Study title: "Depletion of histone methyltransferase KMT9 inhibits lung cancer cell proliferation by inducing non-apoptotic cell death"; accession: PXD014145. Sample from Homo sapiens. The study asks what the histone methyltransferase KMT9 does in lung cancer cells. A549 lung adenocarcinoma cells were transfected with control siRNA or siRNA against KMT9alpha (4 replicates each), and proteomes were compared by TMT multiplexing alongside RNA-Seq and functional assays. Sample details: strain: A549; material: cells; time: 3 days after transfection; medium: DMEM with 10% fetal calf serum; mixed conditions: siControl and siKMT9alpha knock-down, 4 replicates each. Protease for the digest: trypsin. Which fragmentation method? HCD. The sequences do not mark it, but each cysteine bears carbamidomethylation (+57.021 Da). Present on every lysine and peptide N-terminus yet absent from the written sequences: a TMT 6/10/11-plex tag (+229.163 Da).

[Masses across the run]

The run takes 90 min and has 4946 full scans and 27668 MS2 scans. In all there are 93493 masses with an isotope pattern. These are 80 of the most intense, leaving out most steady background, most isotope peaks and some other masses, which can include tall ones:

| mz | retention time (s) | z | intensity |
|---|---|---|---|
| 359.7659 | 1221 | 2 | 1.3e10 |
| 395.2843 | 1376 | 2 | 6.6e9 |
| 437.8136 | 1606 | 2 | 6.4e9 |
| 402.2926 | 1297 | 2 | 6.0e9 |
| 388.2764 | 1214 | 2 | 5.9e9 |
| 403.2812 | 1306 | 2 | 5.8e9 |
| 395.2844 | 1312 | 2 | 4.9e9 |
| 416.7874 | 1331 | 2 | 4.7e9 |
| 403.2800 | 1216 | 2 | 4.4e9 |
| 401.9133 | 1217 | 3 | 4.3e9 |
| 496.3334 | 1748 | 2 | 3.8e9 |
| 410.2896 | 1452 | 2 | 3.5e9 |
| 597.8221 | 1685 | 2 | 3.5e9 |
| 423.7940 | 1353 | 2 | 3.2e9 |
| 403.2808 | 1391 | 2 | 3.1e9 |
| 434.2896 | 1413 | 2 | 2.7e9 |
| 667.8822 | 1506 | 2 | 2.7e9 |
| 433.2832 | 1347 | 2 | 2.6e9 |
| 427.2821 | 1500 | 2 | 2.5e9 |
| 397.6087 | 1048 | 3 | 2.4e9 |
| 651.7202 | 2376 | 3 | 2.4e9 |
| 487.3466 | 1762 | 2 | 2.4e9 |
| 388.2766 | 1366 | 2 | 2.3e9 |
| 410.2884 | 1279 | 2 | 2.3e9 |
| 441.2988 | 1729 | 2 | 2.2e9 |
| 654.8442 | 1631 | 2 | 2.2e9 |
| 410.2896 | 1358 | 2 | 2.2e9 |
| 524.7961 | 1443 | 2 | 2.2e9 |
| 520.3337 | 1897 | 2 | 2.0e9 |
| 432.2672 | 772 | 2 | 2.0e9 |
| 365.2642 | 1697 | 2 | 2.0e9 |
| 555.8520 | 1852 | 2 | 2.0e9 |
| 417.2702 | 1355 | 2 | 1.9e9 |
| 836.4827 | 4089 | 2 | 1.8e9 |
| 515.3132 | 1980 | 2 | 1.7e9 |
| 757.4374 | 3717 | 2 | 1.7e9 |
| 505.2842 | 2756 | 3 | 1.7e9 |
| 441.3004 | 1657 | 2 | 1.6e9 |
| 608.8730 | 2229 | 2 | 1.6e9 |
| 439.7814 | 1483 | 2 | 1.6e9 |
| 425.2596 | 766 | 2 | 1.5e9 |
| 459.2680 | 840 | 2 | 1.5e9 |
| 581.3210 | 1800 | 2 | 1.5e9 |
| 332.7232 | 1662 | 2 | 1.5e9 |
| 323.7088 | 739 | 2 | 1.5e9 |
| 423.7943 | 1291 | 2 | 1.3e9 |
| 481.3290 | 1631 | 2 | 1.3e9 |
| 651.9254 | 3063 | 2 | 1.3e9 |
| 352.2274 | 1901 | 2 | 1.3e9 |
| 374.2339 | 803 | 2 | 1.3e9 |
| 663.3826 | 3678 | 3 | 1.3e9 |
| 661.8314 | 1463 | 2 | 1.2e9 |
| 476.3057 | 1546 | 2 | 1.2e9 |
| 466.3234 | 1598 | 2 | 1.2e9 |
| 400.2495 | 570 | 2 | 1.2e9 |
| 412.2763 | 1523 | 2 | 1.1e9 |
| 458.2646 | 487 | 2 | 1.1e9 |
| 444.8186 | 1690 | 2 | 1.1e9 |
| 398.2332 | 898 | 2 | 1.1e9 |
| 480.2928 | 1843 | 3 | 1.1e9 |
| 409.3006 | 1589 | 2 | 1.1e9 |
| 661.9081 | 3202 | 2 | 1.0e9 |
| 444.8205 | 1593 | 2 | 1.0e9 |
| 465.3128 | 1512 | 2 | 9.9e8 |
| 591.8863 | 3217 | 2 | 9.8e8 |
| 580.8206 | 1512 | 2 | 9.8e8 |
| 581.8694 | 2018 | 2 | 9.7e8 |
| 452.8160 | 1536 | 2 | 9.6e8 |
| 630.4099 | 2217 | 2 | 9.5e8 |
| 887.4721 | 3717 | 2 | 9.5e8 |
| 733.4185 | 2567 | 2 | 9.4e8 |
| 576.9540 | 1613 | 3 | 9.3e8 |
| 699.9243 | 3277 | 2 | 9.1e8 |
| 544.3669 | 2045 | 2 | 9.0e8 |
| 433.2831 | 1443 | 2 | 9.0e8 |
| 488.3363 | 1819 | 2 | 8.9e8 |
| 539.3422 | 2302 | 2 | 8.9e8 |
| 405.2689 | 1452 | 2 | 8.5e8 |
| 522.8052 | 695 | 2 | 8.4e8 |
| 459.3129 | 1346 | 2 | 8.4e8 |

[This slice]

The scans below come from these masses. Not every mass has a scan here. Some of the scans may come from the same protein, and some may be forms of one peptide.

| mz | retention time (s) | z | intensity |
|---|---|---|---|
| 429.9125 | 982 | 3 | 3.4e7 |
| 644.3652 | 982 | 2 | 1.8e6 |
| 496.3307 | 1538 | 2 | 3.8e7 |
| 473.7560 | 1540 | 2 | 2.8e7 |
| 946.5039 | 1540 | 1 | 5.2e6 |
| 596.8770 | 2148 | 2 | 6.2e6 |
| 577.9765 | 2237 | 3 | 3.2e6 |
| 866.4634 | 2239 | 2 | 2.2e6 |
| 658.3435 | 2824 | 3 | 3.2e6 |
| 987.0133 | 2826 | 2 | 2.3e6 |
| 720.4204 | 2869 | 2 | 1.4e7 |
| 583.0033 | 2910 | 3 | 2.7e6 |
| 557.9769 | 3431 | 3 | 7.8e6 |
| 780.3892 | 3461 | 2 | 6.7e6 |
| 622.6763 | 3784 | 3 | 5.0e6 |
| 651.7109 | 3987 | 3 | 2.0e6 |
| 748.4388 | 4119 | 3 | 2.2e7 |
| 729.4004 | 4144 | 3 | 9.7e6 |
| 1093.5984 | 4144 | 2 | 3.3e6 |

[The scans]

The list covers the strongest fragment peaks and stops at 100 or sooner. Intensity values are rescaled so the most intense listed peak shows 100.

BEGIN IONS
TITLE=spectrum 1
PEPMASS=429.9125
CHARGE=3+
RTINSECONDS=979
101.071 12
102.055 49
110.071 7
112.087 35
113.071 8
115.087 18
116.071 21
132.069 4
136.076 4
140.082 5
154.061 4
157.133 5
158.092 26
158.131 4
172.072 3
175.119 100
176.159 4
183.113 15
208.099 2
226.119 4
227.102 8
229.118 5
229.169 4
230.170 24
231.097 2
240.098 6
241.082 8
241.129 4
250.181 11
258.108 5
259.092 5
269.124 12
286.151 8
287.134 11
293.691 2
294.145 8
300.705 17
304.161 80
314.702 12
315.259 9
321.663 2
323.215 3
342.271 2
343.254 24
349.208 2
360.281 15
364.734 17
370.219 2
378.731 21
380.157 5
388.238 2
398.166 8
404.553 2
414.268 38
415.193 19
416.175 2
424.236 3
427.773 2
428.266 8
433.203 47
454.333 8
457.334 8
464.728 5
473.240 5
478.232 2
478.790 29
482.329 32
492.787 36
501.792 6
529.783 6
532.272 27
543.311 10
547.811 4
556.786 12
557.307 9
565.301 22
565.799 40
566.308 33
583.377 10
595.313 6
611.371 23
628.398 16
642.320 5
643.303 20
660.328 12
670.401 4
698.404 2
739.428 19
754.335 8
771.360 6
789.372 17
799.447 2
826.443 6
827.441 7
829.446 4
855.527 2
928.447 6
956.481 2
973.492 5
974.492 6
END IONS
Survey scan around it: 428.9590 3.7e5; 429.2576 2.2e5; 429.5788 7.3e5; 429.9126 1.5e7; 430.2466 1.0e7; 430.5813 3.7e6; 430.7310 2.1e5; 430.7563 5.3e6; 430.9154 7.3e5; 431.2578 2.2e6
Candidate sequences:
  LREQVEER [0.99]
Protein: Nucleolar protein 56 (NOP56, O00567)
Matched peaks: 101.07 = Imm-Q, 102.06 = Imm-E, 112.09 = Imm-R-NH3, 158.09 = y1-NH3+, 175.12 = y1+, 208.10 = y3-H2O++, 229.12 = internal VE, 230.17 = whole tag, 231.10 = internal EE-CO, 240.10 = internal EQ-H2O, 241.08 = internal EE-H2O, 250.18 = b2++, 258.11 = internal EQ, 259.09 = internal EE, 286.15 = y2-H2O+, 287.13 = y2-NH3+, 304.16 = y2+, 314.70 = b3++, 315.26 = a1+, 321.66 = y5-H2O++, 343.25 = b1+, 370.22 = b4-NH3++, 378.73 = b4++, 415.19 = y3-H2O+, 416.18 = y3-NH3+, 424.24 = precursor-NH3+++, 428.27 = b5++, 433.20 = y3+, 464.73 = y7-NH3++, 473.24 = y7++, 482.33 = b2-NH3+, 492.79 = b6++, 532.27 = y4+, 557.31 = b7++, 611.37 = b3-NH3+, 628.40 = b3+, 642.32 = y5-H2O+, 643.30 = y5-NH3+, 660.33 = y5+, 739.43 = b4-NH3+, 771.36 = y6-H2O+, 789.37 = y6+, 855.53 = b5+, 928.45 = y7-NH3+

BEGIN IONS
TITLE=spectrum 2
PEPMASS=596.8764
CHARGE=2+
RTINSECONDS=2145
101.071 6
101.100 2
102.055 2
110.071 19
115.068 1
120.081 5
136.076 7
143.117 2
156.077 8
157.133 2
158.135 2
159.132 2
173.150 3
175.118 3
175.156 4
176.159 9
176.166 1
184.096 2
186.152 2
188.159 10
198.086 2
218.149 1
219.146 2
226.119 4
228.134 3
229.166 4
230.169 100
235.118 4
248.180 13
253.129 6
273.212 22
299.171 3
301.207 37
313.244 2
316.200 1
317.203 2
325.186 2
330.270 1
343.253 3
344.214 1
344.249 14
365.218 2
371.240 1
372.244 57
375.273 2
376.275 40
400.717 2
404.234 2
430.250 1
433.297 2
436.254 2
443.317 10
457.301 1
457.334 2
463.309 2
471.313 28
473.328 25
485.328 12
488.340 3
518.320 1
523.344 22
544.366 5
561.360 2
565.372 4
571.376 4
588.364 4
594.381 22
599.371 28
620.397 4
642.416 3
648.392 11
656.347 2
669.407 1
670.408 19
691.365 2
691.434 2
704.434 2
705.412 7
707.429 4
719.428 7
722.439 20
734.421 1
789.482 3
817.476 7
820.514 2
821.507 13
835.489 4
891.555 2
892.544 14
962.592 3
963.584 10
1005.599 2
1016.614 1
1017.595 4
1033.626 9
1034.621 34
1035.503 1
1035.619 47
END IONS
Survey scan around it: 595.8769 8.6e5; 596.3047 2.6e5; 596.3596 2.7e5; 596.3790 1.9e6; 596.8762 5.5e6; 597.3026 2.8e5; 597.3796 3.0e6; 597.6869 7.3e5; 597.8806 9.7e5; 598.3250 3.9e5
Candidate sequences:
  AAVQAFK [0.99]
Protein: Serum response factor-binding protein 1 (SRFBP1, Q8NEF9)
Matched peaks: 101.07 = Imm-Q, 120.08 = Imm-F, 228.13 = internal VQ, 230.17 = whole tag, 273.21 = a1+, 299.17 = internal AVQ, 301.21 = b1+, 344.25 = a2+, 372.24 = b2+, 376.28 = y1+, 443.32 = a3+, 471.31 = b3+, 523.34 = y2+, 571.38 = a4+, 588.36 = precursor-NH3++, 594.38 = y3+, 599.37 = b4+, 642.42 = a5+, 670.41 = b5+, 704.43 = y4-H2O+, 705.41 = y4-NH3+, 722.44 = y4+, 789.48 = a6+, 817.48 = b6+, 821.51 = y5+, 892.54 = y6+

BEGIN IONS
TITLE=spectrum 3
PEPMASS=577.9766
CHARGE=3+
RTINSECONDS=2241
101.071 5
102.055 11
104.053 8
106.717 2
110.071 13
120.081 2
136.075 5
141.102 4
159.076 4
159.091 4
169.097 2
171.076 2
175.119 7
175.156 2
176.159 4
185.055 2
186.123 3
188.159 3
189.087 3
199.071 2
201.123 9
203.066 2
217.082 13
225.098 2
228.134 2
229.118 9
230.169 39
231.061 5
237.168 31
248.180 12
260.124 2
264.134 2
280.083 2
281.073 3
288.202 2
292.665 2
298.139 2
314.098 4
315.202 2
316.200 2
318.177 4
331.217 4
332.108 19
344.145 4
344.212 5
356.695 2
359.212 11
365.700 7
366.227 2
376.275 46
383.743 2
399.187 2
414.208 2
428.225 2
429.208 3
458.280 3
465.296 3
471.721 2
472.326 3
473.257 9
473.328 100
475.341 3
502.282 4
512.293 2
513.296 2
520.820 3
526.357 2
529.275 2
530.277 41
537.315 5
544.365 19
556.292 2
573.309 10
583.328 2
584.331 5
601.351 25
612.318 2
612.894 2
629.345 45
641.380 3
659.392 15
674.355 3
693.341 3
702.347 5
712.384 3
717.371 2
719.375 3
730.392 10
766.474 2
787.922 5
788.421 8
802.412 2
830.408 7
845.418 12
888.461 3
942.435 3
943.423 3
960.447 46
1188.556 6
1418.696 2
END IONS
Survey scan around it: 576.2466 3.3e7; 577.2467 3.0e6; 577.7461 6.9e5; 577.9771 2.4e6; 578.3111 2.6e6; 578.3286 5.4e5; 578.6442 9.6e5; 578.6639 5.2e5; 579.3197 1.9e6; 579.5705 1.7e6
Candidate sequences:
  ENGVTDDLDAPK [0.99]
Protein: ATP-dependent RNA helicase DDX50 (DDX50, Q9BQ39)
Matched peaks: 102.06 = Imm-E, 141.10 = internal AP-CO, 169.10 = internal AP, 189.09 = internal TD-CO, 199.07 = internal TD-H2O, 201.12 = internal VT, 203.07 = internal DD-CO, 217.08 = internal TD, 229.12 = internal DL, 230.17 = whole tag, 231.06 = internal DD, 237.17 = y2++, 314.10 = internal TDD-H2O, 331.22 = a1+, 332.11 = internal TDD, 344.15 = internal DDL, 359.21 = b1+, 376.28 = y1+, 473.26 = b2+, 473.33 = y2+, 502.28 = a3+, 526.36 = y3-H2O+, 530.28 = b3+, 544.37 = y3+, 601.35 = a4+, 612.32 = b4-NH3+, 629.35 = b4+, 641.38 = y4-H2O+, 659.39 = y4+, 712.38 = b5-H2O+, 730.39 = b5+, 845.42 = b6+, 942.44 = b7-H2O+, 943.42 = b7-NH3+, 960.45 = b7+, 1188.56 = b9+

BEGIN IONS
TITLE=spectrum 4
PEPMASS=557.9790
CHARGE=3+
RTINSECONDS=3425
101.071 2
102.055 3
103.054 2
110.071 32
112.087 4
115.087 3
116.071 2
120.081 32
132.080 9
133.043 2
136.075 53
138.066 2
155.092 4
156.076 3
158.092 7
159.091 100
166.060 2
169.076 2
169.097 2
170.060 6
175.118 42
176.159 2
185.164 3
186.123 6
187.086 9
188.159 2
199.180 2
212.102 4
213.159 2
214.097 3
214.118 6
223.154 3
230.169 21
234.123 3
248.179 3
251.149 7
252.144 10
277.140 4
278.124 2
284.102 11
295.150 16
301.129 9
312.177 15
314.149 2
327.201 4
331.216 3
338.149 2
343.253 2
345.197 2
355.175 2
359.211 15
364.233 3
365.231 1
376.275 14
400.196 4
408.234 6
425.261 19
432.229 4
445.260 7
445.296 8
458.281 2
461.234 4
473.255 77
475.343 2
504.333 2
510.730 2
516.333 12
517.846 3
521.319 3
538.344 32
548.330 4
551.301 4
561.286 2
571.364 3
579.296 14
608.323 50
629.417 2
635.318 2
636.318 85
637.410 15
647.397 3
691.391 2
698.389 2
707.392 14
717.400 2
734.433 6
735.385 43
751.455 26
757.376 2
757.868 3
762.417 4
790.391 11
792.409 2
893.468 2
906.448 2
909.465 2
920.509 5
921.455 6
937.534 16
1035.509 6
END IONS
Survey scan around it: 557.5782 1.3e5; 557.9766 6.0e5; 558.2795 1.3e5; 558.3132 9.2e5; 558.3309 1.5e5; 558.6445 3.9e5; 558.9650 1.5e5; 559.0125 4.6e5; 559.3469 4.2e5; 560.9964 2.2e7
Candidate sequences:
  ENYVWNVLLHR [0.99]
Protein: Golgi-specific brefeldin A-resistance guanine nucleotide exchange factor 1 (GBF1, Q92538)
Matched peaks: 102.06 = Imm-E, 110.07 = Imm-H, 112.09 = Imm-R-NH3, 136.08 = Imm-Y, 158.09 = y1-NH3+, 159.09 = Imm-W, 175.12 = y1+, 185.16 = internal VL-CO, 186.12 = internal NV-CO, 213.16 = internal VL, 214.12 = internal NV, 223.15 = internal LH-CO, 230.17 = whole tag, 251.15 = internal LH, 295.15 = y2-NH3+, 301.13 = internal WN, 312.18 = y2+, 327.20 = internal NVL, 331.22 = a1+, 359.21 = b1+, 364.23 = internal LLH, 400.20 = internal VWN, 408.23 = y3-NH3+, 425.26 = y3+, 445.26 = a2+, 473.26 = b2+, 521.32 = y4-NH3+, 538.34 = y4+, 608.32 = a3+, 636.32 = b3+, 637.41 = y5+, 707.39 = a4+, 734.43 = y6-NH3+, 735.39 = b4+, 751.46 = y6+, 893.47 = a5+, 920.51 = y7-NH3+, 921.46 = b5+, 937.53 = y7+, 1035.51 = b6+

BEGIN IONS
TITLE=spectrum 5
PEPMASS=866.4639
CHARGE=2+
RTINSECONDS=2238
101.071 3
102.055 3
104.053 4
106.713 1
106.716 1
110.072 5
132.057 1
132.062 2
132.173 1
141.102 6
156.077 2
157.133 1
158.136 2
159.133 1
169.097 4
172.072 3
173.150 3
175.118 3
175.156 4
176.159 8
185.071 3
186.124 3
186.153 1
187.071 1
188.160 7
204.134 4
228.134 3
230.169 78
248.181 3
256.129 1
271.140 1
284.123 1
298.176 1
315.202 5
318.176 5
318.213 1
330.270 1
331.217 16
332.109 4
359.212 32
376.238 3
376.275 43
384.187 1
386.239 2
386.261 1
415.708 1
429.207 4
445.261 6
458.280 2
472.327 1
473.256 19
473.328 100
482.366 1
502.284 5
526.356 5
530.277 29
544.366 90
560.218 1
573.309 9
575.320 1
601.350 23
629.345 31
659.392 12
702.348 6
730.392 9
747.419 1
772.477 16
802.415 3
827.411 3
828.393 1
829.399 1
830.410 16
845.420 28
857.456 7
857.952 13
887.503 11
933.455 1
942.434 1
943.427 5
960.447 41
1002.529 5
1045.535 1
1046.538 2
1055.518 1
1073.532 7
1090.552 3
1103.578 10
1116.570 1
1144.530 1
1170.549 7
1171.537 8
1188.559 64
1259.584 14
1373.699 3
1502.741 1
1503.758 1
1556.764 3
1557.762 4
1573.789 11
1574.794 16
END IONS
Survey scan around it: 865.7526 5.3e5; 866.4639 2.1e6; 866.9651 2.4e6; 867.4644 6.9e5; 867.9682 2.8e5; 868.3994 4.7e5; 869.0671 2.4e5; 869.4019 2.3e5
The same neutral mass as scan 3, at another charge and at about the same time. Shared peaks include scan 3's b5+, b6+, b7+, b9+, y1+, y2+, y3+ and y4+.
Candidate sequences:
  ENGVTDDLDAPK [0.99]
Protein: ATP-dependent RNA helicase DDX50 (DDX50, Q9BQ39)
Matched peaks: 102.06 = Imm-E, 141.10 = internal AP-CO, 169.10 = internal AP, 172.07 = internal NG, 187.07 = internal DA, 230.17 = whole tag, 271.14 = internal NGV, 284.12 = internal DAP, 331.22 = a1+, 332.11 = internal TDD, 359.21 = b1+, 376.28 = y1+, 445.26 = a2+, 473.26 = b2+, 473.33 = y2+, 502.28 = a3+, 526.36 = y3-H2O+, 530.28 = b3+, 544.37 = y3+, 601.35 = a4+, 629.35 = b4+, 659.39 = y4+, 730.39 = b5+, 772.48 = y5+, 827.41 = b6-H2O+, 828.39 = b6-NH3+, 845.42 = b6+, 857.46 = precursor-H2O++, 857.95 = precursor-NH3++, 887.50 = y6+, 942.43 = b7-H2O+, 943.43 = b7-NH3+, 960.45 = b7+, 1002.53 = y7+, 1045.54 = a8+, 1055.52 = b8-H2O+, 1073.53 = b8+, 1103.58 = y8+, 1170.55 = b9-H2O+, 1171.54 = b9-NH3+, 1188.56 = b9+, 1259.58 = b10+, 1373.70 = y11+

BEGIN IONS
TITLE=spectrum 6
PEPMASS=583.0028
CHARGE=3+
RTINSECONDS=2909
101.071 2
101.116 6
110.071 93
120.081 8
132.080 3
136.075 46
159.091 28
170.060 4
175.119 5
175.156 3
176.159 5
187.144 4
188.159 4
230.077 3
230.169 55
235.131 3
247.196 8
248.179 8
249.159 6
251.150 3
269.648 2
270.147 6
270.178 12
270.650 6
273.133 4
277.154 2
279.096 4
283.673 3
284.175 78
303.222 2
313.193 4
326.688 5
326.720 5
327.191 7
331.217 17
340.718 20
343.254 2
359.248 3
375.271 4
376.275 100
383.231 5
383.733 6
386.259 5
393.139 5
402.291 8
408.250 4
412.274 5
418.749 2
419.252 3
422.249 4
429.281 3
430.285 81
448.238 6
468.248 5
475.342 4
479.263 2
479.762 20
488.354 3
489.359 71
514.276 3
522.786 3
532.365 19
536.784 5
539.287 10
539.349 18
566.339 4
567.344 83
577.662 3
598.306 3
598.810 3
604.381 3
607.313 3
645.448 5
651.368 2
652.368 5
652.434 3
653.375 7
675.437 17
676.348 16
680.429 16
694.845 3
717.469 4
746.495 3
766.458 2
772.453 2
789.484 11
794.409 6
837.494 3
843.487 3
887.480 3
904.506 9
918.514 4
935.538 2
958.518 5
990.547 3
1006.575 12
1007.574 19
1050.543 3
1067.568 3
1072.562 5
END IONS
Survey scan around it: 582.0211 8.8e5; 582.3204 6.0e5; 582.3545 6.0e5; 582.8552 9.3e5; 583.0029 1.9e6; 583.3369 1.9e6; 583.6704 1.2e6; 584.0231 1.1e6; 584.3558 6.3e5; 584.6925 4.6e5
Candidate sequences:
  TVHLYDNWIK [0.99]
Protein: Very long chain fatty acid elongase 7 (ELOVL7, A1L3X0)
Matched peaks: 110.07 = Imm-H, 136.08 = Imm-Y, 159.09 = Imm-W, 230.08 = internal DN, 230.17 = whole tag, 249.16 = internal LY-CO, 251.15 = internal HL, 277.15 = internal LY, 279.10 = internal YD, 284.18 = b3++, 303.22 = a1+, 331.22 = b1+, 340.72 = b4++, 359.25 = y1-NH3+, 376.28 = y1+, 393.14 = internal YDN, 402.29 = a2+, 412.27 = b2-H2O+, 422.25 = b5++, 430.29 = b2+, 479.76 = b6++, 489.36 = y2+, 536.78 = b7++, 539.35 = a3+, 567.34 = b3+, 652.43 = a4+, 675.44 = y3+, 680.43 = b4+, 772.45 = y4-NH3+, 789.48 = y4+, 843.49 = b5+, 887.48 = y5-NH3+, 904.51 = y5+, 958.52 = b6+, 1050.54 = y6-NH3+, 1067.57 = y6+, 1072.56 = b7+

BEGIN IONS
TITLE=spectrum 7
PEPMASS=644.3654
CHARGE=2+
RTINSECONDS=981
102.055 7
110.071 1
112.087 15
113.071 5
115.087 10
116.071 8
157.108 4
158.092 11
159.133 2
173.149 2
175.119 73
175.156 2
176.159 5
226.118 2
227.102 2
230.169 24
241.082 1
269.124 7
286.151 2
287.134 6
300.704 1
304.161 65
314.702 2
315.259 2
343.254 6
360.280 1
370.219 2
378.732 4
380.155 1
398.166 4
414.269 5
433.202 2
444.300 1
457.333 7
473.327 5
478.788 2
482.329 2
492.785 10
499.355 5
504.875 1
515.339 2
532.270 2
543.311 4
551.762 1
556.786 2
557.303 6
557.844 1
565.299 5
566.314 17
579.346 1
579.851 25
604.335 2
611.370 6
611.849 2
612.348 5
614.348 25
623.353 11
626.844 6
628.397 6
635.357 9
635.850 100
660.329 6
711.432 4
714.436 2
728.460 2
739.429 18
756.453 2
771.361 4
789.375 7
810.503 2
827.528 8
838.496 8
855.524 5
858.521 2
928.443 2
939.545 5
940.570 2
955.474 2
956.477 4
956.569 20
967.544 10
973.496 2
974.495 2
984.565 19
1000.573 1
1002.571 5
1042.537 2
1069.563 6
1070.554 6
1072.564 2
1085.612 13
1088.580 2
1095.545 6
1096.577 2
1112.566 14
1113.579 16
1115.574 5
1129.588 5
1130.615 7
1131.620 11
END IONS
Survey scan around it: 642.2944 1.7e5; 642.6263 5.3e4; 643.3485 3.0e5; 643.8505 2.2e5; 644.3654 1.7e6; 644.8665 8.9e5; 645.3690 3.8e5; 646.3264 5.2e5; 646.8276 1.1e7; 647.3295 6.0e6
The same neutral mass as scan 1, in a different charge state and at about the same time. Recurring here: scan 1's b6++, b7++, y1+, y2+, y3+, y4+, y5+ and y6+.
Candidate sequences:
  LREQVEER [0.99]
Protein: Nucleolar protein 56 (NOP56, O00567)
Matched peaks: 102.06 = Imm-E, 112.09 = Imm-R-NH3, 157.11 = y1-H2O+, 158.09 = y1-NH3+, 175.12 = y1+, 230.17 = whole tag, 286.15 = y2-H2O+, 287.13 = y2-NH3+, 304.16 = y2+, 315.26 = a1+, 343.25 = b1+, 370.22 = b4-NH3++, 378.73 = b4++, 433.20 = y3+, 482.33 = b2-NH3+, 492.79 = b6++, 499.36 = b2+, 532.27 = y4+, 557.30 = b7++, 611.37 = b3-NH3+, 628.40 = b3+, 635.36 = precursor-H2O++, 635.85 = precursor-NH3++, 660.33 = y5+, 728.46 = a4+, 739.43 = b4-NH3+, 756.45 = b4+, 771.36 = y6-H2O+, 789.38 = y6+, 827.53 = a5+, 838.50 = b5-NH3+, 855.52 = b5+, 928.44 = y7-NH3+, 956.57 = a6+, 967.54 = b6-NH3+, 984.57 = b6+, 1096.58 = b7-NH3+

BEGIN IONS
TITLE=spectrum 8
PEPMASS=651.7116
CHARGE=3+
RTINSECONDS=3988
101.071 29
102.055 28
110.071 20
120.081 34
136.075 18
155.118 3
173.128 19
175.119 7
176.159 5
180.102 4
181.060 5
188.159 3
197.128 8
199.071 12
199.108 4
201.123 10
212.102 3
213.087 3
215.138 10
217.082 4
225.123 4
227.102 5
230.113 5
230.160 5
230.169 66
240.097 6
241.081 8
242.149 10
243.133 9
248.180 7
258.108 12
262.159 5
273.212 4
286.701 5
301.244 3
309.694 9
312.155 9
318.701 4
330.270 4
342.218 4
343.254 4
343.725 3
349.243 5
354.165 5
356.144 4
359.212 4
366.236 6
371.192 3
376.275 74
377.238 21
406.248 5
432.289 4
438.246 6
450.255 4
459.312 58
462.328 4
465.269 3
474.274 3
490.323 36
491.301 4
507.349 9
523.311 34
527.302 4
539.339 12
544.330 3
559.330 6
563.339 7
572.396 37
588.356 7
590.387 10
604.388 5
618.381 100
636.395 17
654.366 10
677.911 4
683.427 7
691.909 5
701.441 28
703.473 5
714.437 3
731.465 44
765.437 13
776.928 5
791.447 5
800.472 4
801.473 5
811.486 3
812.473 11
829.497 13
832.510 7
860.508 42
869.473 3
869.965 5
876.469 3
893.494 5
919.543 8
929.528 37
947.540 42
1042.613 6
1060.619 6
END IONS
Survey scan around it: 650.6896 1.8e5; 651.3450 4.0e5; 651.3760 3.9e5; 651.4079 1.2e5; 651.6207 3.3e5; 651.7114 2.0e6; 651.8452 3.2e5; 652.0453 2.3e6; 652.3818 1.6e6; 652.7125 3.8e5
Candidate sequences:
  FLQLESLQELM[+15.9949]K [0.99]
Protein: Golgi-specific brefeldin A-resistance guanine nucleotide exchange factor 1 (GBF1, Q92538)
Matched peaks: 101.07 = Imm-Q, 102.06 = Imm-E, 120.08 = Imm-F, 173.13 = internal SL-CO, 199.07 = internal ES-H2O, 201.12 = internal SL, 215.14 = internal LE-CO, 217.08 = internal ES, 225.12 = internal LE-H2O, 230.11 = internal QE-CO, 230.16 = y2-CH4SO++, 230.17 = whole tag, 240.10 = internal QE-H2O, 242.15 = internal LQ, 243.13 = internal LE, 258.11 = internal QE, 262.16 = y2++, 286.70 = y3-CH4SO++, 318.70 = y3++, 349.24 = a1+, 371.19 = internal QLE, 376.28 = y1+, 377.24 = b1+, 438.25 = y5-H2O++, 459.31 = y2-CH4SO+, 462.33 = a2+, 490.32 = b2+, 523.31 = y2+, 572.40 = y3-CH4SO+, 590.39 = a3+, 618.38 = b3+, 636.40 = y3+, 701.44 = y4-CH4SO+, 703.47 = a4+, 714.44 = b4-NH3+, 731.47 = b4+, 765.44 = y4+, 829.50 = y5-CH4SO+, 832.51 = a5+, 860.51 = b5+, 876.47 = y5-NH3+, 893.49 = y5+, 919.54 = a6+, 929.53 = b6-H2O+, 947.54 = b6+, 1042.61 = b7-H2O+, 1060.62 = b7+

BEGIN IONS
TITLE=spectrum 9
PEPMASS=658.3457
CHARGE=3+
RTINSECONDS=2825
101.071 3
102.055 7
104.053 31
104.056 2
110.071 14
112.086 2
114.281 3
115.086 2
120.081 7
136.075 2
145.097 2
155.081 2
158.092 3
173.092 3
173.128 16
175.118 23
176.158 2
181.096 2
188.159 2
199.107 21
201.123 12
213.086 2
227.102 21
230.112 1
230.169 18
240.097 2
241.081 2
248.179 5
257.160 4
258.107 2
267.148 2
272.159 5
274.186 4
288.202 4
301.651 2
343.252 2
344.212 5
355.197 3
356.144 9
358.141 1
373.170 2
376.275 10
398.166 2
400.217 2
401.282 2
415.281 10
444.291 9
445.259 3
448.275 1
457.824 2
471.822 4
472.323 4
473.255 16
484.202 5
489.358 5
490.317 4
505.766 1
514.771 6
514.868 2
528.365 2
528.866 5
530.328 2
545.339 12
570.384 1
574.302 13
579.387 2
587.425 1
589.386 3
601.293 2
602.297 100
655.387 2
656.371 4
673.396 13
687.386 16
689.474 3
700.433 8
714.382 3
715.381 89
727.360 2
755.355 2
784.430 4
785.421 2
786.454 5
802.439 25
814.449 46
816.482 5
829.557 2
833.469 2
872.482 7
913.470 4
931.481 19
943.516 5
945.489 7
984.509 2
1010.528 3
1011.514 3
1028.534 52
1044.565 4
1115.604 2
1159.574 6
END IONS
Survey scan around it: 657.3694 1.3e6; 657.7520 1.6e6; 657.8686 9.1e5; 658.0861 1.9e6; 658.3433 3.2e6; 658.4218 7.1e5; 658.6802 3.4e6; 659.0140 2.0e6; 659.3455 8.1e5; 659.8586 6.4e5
Candidate sequences:
  NEEIVMPEEQTGLVR [0.99]
Protein: Golgi-specific brefeldin A-resistance guanine nucleotide exchange factor 1 (GBF1, Q92538)
Matched peaks: 101.07 = Imm-Q, 102.06 = Imm-E, 104.05 = Imm-M, 112.09 = Imm-R-NH3, 158.09 = y1-NH3+, 175.12 = y1+, 199.11 = internal PE-CO, 227.10 = internal PE, 230.11 = internal QT, 230.17 = whole tag, 240.10 = internal EQ-H2O, 257.16 = y2-NH3+, 258.11 = internal EQ, 272.16 = internal TGL, 274.19 = y2+, 344.21 = b1+, 356.14 = internal PEE, 358.14 = internal MPE, 400.22 = internal QTGL, 444.29 = y4+, 445.26 = a2+, 473.26 = b2+, 484.20 = internal PEEQ, 505.77 = y9-H2O++, 514.77 = y9++, 545.34 = y5+, 574.30 = a3+, 602.30 = b3+, 655.39 = y6-H2O+, 656.37 = y6-NH3+, 673.40 = y6+, 687.39 = a4+, 715.38 = b4+, 784.43 = y7-H2O+, 786.45 = a5+, 802.44 = y7+, 814.45 = b5+, 913.47 = y8-H2O+, 931.48 = y8+, 945.49 = b6+, 1010.53 = y9-H2O+, 1011.51 = y9-NH3+, 1028.53 = y9+, 1159.57 = y10+

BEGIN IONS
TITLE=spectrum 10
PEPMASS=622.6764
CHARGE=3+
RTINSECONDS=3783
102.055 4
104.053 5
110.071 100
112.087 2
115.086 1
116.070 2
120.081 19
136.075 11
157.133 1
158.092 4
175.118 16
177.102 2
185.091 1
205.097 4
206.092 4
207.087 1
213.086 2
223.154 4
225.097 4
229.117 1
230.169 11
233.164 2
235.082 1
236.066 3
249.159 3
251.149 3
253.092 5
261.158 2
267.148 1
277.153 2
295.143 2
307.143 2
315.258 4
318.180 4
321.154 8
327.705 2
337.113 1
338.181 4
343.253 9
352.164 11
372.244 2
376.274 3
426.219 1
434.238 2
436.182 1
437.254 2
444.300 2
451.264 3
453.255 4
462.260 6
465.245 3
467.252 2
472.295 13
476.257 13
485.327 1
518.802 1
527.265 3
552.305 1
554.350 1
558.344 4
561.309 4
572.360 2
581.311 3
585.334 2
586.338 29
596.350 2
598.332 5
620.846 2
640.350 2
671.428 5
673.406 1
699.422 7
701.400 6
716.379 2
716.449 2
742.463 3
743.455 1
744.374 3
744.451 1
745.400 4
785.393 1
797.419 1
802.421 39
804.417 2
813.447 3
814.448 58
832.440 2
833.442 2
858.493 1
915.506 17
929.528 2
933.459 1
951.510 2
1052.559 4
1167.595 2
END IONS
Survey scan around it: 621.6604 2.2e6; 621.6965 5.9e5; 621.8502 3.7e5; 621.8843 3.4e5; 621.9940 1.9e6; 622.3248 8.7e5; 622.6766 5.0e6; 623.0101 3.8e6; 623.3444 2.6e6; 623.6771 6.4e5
Candidate sequences:
  IENIDHLGFFIYR [0.99]
Protein: Integral membrane protein 2B (ITM2B, Q9Y287)
Matched peaks: 102.06 = Imm-E, 110.07 = Imm-H, 112.09 = Imm-R-NH3, 120.08 = Imm-F, 136.08 = Imm-Y, 158.09 = y1-NH3+, 175.12 = y1+, 177.10 = internal GF-CO, 205.10 = internal GF, 223.15 = internal HL-CO, 225.10 = internal DH-CO, 229.12 = internal ID, 230.17 = whole tag, 233.16 = internal FI-CO, 249.16 = internal IY-CO, 251.15 = internal HL, 253.09 = internal DH, 261.16 = internal FI, 267.15 = internal FF-CO, 277.15 = internal IY, 295.14 = internal FF, 315.26 = a1+, 318.18 = internal LGF, 321.15 = y2-NH3+, 338.18 = y2+, 343.25 = b1+, 352.16 = internal GFF, 434.24 = y3-NH3+, 444.30 = a2+, 451.26 = y3+, 465.25 = internal LGFF, 467.25 = b6-H2O++, 472.30 = b2+, 476.26 = b6++, 552.31 = b8-H2O++, 558.34 = a3+, 561.31 = b8++, 581.31 = y4-NH3+, 586.34 = b3+, 598.33 = y4+, 671.43 = a4+, 699.42 = b4+, 745.40 = y5+, 785.39 = y6-NH3+, 797.42 = b5-NH3+, 802.42 = y6+, 814.45 = b5+, 915.51 = y7+, 951.51 = b6+, 1052.56 = y8+, 1167.60 = y9+
Probably mixed in: AALSEMVEYITHNR (3+, m/z 621.66): 372.24 = b2+, 426.22 = y3+, 485.33 = b3+, 527.27 = y4+, 572.36 = b4+, 640.35 = y5+, 701.40 = b5+, 832.44 = b6+

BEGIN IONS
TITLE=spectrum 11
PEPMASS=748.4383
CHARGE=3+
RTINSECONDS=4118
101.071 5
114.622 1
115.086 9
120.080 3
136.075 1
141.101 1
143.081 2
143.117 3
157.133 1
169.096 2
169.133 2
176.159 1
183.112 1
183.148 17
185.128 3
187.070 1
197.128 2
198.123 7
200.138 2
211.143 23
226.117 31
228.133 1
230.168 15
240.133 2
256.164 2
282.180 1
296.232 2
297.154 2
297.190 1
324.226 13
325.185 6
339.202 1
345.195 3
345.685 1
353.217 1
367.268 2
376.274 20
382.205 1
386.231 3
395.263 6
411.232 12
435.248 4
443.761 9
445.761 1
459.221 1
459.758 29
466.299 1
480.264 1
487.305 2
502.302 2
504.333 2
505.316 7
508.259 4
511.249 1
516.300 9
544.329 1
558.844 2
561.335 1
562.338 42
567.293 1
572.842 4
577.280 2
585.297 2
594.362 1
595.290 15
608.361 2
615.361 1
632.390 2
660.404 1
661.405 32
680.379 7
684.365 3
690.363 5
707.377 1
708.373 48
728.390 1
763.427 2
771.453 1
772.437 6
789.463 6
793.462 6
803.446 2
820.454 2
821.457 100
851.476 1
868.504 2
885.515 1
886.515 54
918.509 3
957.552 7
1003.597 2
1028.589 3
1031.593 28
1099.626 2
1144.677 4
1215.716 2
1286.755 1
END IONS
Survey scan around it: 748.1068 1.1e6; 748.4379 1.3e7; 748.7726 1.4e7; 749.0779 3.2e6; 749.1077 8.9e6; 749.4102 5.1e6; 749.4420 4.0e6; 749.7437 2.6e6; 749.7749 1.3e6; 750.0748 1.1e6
Candidate sequences:
  DYSLLPLLAAAPQVGEK [0.99]
Protein: Coilin (COIL, P38432)
Matched peaks: 101.07 = Imm-Q, 115.09 = internal AA-CO, 136.08 = Imm-Y, 141.10 = internal AP-CO, 143.08 = internal AA, 157.13 = internal LA-CO, 169.10 = internal AP, 183.15 = internal LP-CO, 185.13 = internal LA, 187.07 = internal GE, 198.12 = internal PQ-CO, 200.14 = internal QV-CO, 211.14 = internal LP, 226.12 = internal PQ, 228.13 = internal QV, 230.17 = whole tag, 240.13 = internal AAP, 256.16 = internal LAA, 297.15 = internal APQ, 324.23 = internal LLP, 325.19 = internal PQV, 345.20 = b1+, 376.27 = y1+, 382.21 = internal PQVG, 386.23 = y5-H2O++, 395.26 = internal PLLA, 435.25 = y6-NH3++, 443.76 = y6++, 466.30 = internal PLLAA, 480.26 = a2+, 487.31 = y2-H2O+, 505.32 = y2+, 508.26 = b2+, 511.25 = internal PQVGE, 544.33 = y3-H2O+, 562.34 = y3+, 567.29 = a3+, 577.28 = b3-H2O+, 595.29 = b3+, 661.41 = y4+, 680.38 = a4+, 690.36 = b4-H2O+, 708.37 = b4+, 771.45 = y5-H2O+, 772.44 = y5-NH3+, 789.46 = y5+, 793.46 = a5+, 803.45 = b5-H2O+, 821.46 = b5+, 868.50 = y6-H2O+, 886.52 = y6+, 918.51 = b6+, 957.55 = y7+, 1003.60 = a7+, 1028.59 = y8+, 1031.59 = b7+, 1099.63 = y9+, 1144.68 = b8+, 1215.72 = b9+, 1286.76 = b10+

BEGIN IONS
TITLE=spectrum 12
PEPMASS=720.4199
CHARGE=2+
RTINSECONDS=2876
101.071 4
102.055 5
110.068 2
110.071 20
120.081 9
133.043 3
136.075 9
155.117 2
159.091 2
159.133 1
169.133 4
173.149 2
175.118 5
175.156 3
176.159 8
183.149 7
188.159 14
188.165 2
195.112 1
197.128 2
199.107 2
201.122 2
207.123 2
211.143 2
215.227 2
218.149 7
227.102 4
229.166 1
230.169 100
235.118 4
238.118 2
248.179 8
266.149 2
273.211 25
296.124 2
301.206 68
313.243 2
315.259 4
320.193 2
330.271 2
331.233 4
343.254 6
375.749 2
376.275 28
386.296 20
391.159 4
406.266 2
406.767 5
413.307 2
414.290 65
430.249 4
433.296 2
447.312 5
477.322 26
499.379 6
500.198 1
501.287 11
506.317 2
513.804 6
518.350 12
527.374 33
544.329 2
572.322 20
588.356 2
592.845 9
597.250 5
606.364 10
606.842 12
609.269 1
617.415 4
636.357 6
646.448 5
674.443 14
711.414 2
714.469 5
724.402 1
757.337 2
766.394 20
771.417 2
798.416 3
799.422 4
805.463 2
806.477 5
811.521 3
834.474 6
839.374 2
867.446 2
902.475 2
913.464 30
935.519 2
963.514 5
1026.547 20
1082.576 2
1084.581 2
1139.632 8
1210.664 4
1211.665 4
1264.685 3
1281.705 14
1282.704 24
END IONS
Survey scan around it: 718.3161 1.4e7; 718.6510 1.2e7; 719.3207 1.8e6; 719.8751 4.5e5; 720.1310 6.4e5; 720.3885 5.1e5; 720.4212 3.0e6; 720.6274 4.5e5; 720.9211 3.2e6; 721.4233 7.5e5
Candidate sequences:
  AIIFCETK [0.99]
Protein: ATP-dependent RNA helicase DDX50 (DDX50, Q9BQ39)
Matched peaks: 102.06 = Imm-E, 120.08 = Imm-F, 133.04 = Imm-C(cam), 230.17 = whole tag, 273.21 = a1+, 301.21 = b1+, 376.28 = y1+, 386.30 = a2+, 414.29 = b2+, 477.32 = y2+, 499.38 = a3+, 527.37 = b3+, 588.36 = y3-H2O+, 606.36 = y3+, 646.45 = a4+, 674.44 = b4+, 711.41 = precursor-H2O++, 766.39 = y4+, 806.48 = a5+, 834.47 = b5+, 913.46 = y5+, 935.52 = a6+, 963.51 = b6+, 1026.55 = y6+, 1139.63 = y7+

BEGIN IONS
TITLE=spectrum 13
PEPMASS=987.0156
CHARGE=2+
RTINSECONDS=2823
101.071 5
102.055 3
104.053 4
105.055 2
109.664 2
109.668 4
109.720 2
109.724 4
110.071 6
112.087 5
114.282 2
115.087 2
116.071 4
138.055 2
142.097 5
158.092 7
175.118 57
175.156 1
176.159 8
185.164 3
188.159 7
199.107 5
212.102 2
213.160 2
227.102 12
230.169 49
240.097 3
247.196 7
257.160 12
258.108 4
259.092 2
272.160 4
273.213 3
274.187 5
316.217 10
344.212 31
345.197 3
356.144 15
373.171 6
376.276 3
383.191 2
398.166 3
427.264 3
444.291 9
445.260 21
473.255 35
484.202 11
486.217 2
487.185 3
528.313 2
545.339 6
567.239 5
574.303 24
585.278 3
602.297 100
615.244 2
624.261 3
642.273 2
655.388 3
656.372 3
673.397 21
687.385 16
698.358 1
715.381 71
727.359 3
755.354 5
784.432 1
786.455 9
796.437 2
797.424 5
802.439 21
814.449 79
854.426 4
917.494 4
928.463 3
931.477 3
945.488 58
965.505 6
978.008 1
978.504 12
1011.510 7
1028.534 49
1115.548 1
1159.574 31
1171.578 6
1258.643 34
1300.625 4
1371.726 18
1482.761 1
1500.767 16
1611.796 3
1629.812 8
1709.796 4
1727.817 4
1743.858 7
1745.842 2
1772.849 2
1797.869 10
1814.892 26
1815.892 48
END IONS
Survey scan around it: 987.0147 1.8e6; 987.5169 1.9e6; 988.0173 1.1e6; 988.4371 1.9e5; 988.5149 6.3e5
The same neutral mass as scan 9, in a different charge state and at about the same time. The peaks in common include that scan's y2+, y4+, y5+, y6+, y7+, y8+, y9+ and y10+.
Candidate sequences:
  NEEIVMPEEQTGLVR [0.99]
Protein: Golgi-specific brefeldin A-resistance guanine nucleotide exchange factor 1 (GBF1, Q92538)
Matched peaks: 101.07 = Imm-Q, 102.06 = Imm-E, 104.05 = Imm-M, 112.09 = Imm-R-NH3, 158.09 = y1-NH3+, 175.12 = y1+, 185.16 = internal IV-CO, 199.11 = internal PE-CO, 213.16 = internal IV, 227.10 = internal PE, 230.17 = whole tag, 240.10 = internal EQ-H2O, 257.16 = y2-NH3+, 258.11 = internal EQ, 259.09 = internal EE, 272.16 = internal TGL, 274.19 = y2+, 316.22 = a1+, 344.21 = b1+, 356.14 = internal PEE, 427.26 = y4-NH3+, 444.29 = y4+, 445.26 = a2+, 473.26 = b2+, 484.20 = internal PEEQ, 487.19 = internal MPEE, 528.31 = y5-NH3+, 545.34 = y5+, 574.30 = a3+, 602.30 = b3+, 642.27 = internal PEEQTG, 655.39 = y6-H2O+, 656.37 = y6-NH3+, 673.40 = y6+, 687.39 = a4+, 698.36 = b4-NH3+, 715.38 = b4+, 784.43 = y7-H2O+, 786.46 = a5+, 796.44 = b5-H2O+, 797.42 = b5-NH3+, 802.44 = y7+, 814.45 = b5+, 917.49 = a6+, 928.46 = b6-NH3+, 931.48 = y8+, 945.49 = b6+, 978.01 = precursor-H2O++, 978.50 = precursor-NH3++, 1011.51 = y9-NH3+, 1028.53 = y9+, 1159.57 = y10+, 1171.58 = b8+, 1258.64 = y11+, 1300.63 = b9+, 1371.73 = y12+, 1482.76 = y13-H2O+, 1500.77 = y13+, 1611.80 = y14-H2O+, 1629.81 = y14+

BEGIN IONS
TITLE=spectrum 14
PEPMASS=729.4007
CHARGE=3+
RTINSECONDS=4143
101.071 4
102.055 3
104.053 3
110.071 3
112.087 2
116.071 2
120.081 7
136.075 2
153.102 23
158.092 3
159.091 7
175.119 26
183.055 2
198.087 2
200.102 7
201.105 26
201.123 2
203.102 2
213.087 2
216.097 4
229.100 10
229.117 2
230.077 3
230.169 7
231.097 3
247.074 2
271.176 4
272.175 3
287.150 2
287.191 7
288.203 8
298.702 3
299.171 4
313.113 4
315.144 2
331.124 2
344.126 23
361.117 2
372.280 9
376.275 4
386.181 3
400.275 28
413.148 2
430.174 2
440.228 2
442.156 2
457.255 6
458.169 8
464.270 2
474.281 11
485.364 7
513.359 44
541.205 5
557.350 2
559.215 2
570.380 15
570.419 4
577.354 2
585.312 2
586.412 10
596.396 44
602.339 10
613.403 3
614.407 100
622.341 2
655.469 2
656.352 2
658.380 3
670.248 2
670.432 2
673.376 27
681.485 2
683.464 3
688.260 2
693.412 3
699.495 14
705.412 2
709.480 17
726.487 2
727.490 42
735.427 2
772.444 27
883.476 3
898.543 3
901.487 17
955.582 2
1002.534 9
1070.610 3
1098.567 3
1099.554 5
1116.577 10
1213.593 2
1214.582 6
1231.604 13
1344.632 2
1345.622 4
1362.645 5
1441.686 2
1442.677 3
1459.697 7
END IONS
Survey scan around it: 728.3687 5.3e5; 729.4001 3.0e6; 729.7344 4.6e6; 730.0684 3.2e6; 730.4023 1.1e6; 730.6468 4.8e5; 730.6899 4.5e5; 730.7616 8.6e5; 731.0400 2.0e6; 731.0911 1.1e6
Candidate sequences:
  GLLTIPMDNTEVAQWLR [0.99]
Protein: Golgi-specific brefeldin A-resistance guanine nucleotide exchange factor 1 (GBF1, Q92538)
Matched peaks: 101.07 = Imm-Q, 102.06 = Imm-E, 104.05 = Imm-M, 112.09 = Imm-R-NH3, 158.09 = y1-NH3+, 159.09 = Imm-W, 175.12 = y1+, 198.09 = internal NT-H2O, 200.10 = internal AQ, 201.11 = internal PM-CO, 201.12 = internal EV-CO, 203.10 = internal TE-CO, 213.09 = internal TE-H2O, 216.10 = internal NT, 229.10 = internal PM, 229.12 = internal EV, 230.08 = internal DN, 230.17 = whole tag, 231.10 = internal TE, 247.07 = internal MD, 271.18 = y2-NH3+, 287.15 = internal QW-CO, 287.19 = b1+, 288.20 = y2+, 299.17 = internal VAQ, 313.11 = internal DNT-H2O, 315.14 = internal QW, 331.12 = internal DNT, 344.13 = internal PMD, 361.12 = internal MDN, 372.28 = a2+, 386.18 = internal AQW, 400.28 = b2+, 457.26 = y3-NH3+, 458.17 = internal PMDN, 474.28 = y3+, 485.36 = a3+, 513.36 = b3+, 559.22 = internal PMDNT, 585.31 = y4-NH3+, 586.41 = a4+, 596.40 = b4-H2O+, 602.34 = y4+, 614.41 = b4+, 656.35 = y5-NH3+, 673.38 = y5+, 688.26 = internal PMDNTE, 699.50 = a5+, 709.48 = b5-H2O+, 727.49 = b5+, 772.44 = y6+, 883.48 = y7-H2O+, 901.49 = y7+, 955.58 = b7+, 1002.53 = y8+, 1070.61 = b8+, 1098.57 = y9-H2O+, 1099.55 = y9-NH3+, 1116.58 = y9+, 1213.59 = y10-H2O+, 1214.58 = y10-NH3+, 1231.60 = y10+, 1344.63 = y11-H2O+, 1345.62 = y11-NH3+, 1362.65 = y11+, 1441.69 = y12-H2O+, 1442.68 = y12-NH3+, 1459.70 = y12+

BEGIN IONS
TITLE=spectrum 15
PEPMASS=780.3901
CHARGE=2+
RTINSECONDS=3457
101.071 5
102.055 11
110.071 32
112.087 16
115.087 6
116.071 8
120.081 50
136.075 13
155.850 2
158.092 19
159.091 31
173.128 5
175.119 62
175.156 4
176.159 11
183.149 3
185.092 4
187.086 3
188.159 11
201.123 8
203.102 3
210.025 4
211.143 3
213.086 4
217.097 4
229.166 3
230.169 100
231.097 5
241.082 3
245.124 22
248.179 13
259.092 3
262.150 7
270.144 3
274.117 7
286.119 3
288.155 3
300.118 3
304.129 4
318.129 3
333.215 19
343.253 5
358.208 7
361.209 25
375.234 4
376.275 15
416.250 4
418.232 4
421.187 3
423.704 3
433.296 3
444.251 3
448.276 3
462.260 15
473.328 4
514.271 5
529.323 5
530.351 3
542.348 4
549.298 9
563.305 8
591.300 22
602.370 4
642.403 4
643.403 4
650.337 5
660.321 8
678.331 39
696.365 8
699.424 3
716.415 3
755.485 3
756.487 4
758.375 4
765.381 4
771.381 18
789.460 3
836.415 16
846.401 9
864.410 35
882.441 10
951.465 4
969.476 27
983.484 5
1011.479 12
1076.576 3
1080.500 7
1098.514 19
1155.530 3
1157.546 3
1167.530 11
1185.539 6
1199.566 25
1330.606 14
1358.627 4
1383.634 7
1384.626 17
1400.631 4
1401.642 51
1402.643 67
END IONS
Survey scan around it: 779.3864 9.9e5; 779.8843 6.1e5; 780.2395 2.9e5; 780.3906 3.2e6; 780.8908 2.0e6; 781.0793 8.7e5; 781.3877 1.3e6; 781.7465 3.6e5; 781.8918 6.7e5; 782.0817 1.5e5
Candidate sequences:
  MTESWFSSLSR [0.99]
Protein: 26S proteasome non-ATPase regulatory subunit 5 (PSMD5, Q16401)
Matched peaks: 102.06 = Imm-E, 112.09 = Imm-R-NH3, 120.08 = Imm-F, 158.09 = y1-NH3+, 159.09 = Imm-W, 173.13 = internal SL-CO, 175.12 = y1+, 201.12 = internal SL, 203.10 = internal TE-CO, 213.09 = internal TE-H2O, 230.17 = whole tag, 231.10 = internal TE, 245.12 = y2-NH3+, 262.15 = y2+, 270.14 = internal SSL-H2O, 274.12 = internal SW, 288.16 = internal SSL, 300.12 = internal TES-H2O, 318.13 = internal TES, 333.22 = a1+, 358.21 = y3-NH3+, 361.21 = b1+, 375.23 = y3+, 421.19 = internal SWF, 444.25 = b2-H2O+, 462.26 = b2+, 549.30 = y5+, 563.31 = a3+, 591.30 = b3+, 650.34 = a4+, 660.32 = b4-H2O+, 678.33 = b4+, 696.37 = y6+, 771.38 = precursor-H2O++, 836.42 = a5+, 846.40 = b5-H2O+, 864.41 = b5+, 882.44 = y7+, 951.47 = y8-H2O+, 969.48 = y8+, 983.48 = a6+, 1011.48 = b6+, 1080.50 = b7-H2O+, 1098.51 = b7+, 1157.55 = a8+, 1167.53 = b8-H2O+, 1185.54 = b8+, 1199.57 = y10+

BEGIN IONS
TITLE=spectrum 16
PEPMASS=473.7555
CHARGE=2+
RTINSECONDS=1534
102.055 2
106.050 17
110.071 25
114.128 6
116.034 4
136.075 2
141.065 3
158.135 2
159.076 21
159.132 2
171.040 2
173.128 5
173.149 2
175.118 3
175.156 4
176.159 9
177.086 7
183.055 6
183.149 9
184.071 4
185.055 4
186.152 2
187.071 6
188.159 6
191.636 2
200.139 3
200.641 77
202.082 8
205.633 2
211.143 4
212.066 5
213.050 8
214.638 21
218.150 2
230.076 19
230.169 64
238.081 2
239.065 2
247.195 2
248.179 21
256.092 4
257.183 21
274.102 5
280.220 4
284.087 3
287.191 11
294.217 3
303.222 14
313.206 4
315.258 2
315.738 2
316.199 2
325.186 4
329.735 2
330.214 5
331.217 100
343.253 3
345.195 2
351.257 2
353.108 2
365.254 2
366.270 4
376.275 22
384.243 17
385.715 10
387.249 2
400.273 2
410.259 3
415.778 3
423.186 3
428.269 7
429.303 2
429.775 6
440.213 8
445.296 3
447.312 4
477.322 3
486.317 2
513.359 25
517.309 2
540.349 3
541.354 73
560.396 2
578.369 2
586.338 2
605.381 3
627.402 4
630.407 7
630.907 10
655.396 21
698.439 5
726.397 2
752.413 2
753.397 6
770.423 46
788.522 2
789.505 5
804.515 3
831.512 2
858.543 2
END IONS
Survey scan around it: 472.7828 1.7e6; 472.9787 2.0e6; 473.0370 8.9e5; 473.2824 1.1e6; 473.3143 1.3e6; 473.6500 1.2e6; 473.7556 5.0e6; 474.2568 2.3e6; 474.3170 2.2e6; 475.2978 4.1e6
Candidate sequences:
  TPINDAS [0.98]
Protein: Solute carrier family 35 member F6 (SLC35F6, Q8N357)
Matched peaks: 106.05 = y1+, 159.08 = y2-H2O+, 177.09 = y2+, 230.17 = whole tag, 274.10 = y3-H2O+, 303.22 = a1+, 325.19 = internal PIN, 331.22 = b1+, 400.27 = a2+, 410.26 = b2-H2O+, 428.27 = b2+, 440.21 = internal PIND, 513.36 = a3+, 541.35 = b3+, 627.40 = a4+, 655.40 = b4+, 752.41 = b5-H2O+, 753.40 = b5-NH3+, 770.42 = b5+

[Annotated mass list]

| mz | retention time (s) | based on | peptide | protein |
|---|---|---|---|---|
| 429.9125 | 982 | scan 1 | LREQVEER | NOP56 |
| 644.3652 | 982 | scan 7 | LREQVEER | NOP56 |
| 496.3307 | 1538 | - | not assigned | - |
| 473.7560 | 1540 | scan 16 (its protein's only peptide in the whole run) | TPINDAS | SLC35F6 (rests on one peptide) |
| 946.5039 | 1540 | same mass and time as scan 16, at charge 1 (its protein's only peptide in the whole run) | TPINDAS | SLC35F6 (rests on one peptide) |
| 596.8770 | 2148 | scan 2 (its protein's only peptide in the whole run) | AAVQAFK | SRFBP1 (rests on one peptide) |
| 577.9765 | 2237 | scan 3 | ENGVTDDLDAPK | DDX50 |
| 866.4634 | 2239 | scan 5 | ENGVTDDLDAPK | DDX50 |
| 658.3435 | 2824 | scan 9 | NEEIVMPEEQTGLVR | GBF1 |
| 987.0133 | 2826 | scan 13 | NEEIVMPEEQTGLVR | GBF1 |
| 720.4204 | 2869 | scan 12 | AIIFCETK | DDX50 |
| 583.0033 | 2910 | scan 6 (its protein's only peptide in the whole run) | TVHLYDNWIK | ELOVL7 (rests on one peptide) |
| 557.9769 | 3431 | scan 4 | ENYVWNVLLHR | GBF1 |
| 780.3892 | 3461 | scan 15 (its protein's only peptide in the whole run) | MTESWFSSLSR | PSMD5 (rests on one peptide) |
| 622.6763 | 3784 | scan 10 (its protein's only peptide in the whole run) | IENIDHLGFFIYR | ITM2B (rests on one peptide) |
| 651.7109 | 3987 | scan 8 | FLQLESLQELM[+15.9949]K | GBF1 |
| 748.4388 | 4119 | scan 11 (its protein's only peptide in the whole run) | DYSLLPLLAAAPQVGEK | COIL (rests on one peptide) |
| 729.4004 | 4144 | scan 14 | GLLTIPMDNTEVAQWLR | GBF1 |
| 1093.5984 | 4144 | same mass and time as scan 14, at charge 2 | GLLTIPMDNTEVAQWLR | GBF1 |

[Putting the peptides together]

- Scans 3, 5 and 12: 2 peptides of ATP-dependent RNA helicase DDX50 (DDX50, Q9BQ39). These scans cover residues 49-60 and 392-399 of its 737 residues.
- Scans 4, 8, 9, 13 and 14: 4 peptides of Golgi-specific brefeldin A-resistance guanine nucleotide exchange factor 1 (GBF1, Q92538). These scans cover residues 726-742, 882-907 and 1126-1137 of its 1860 residues.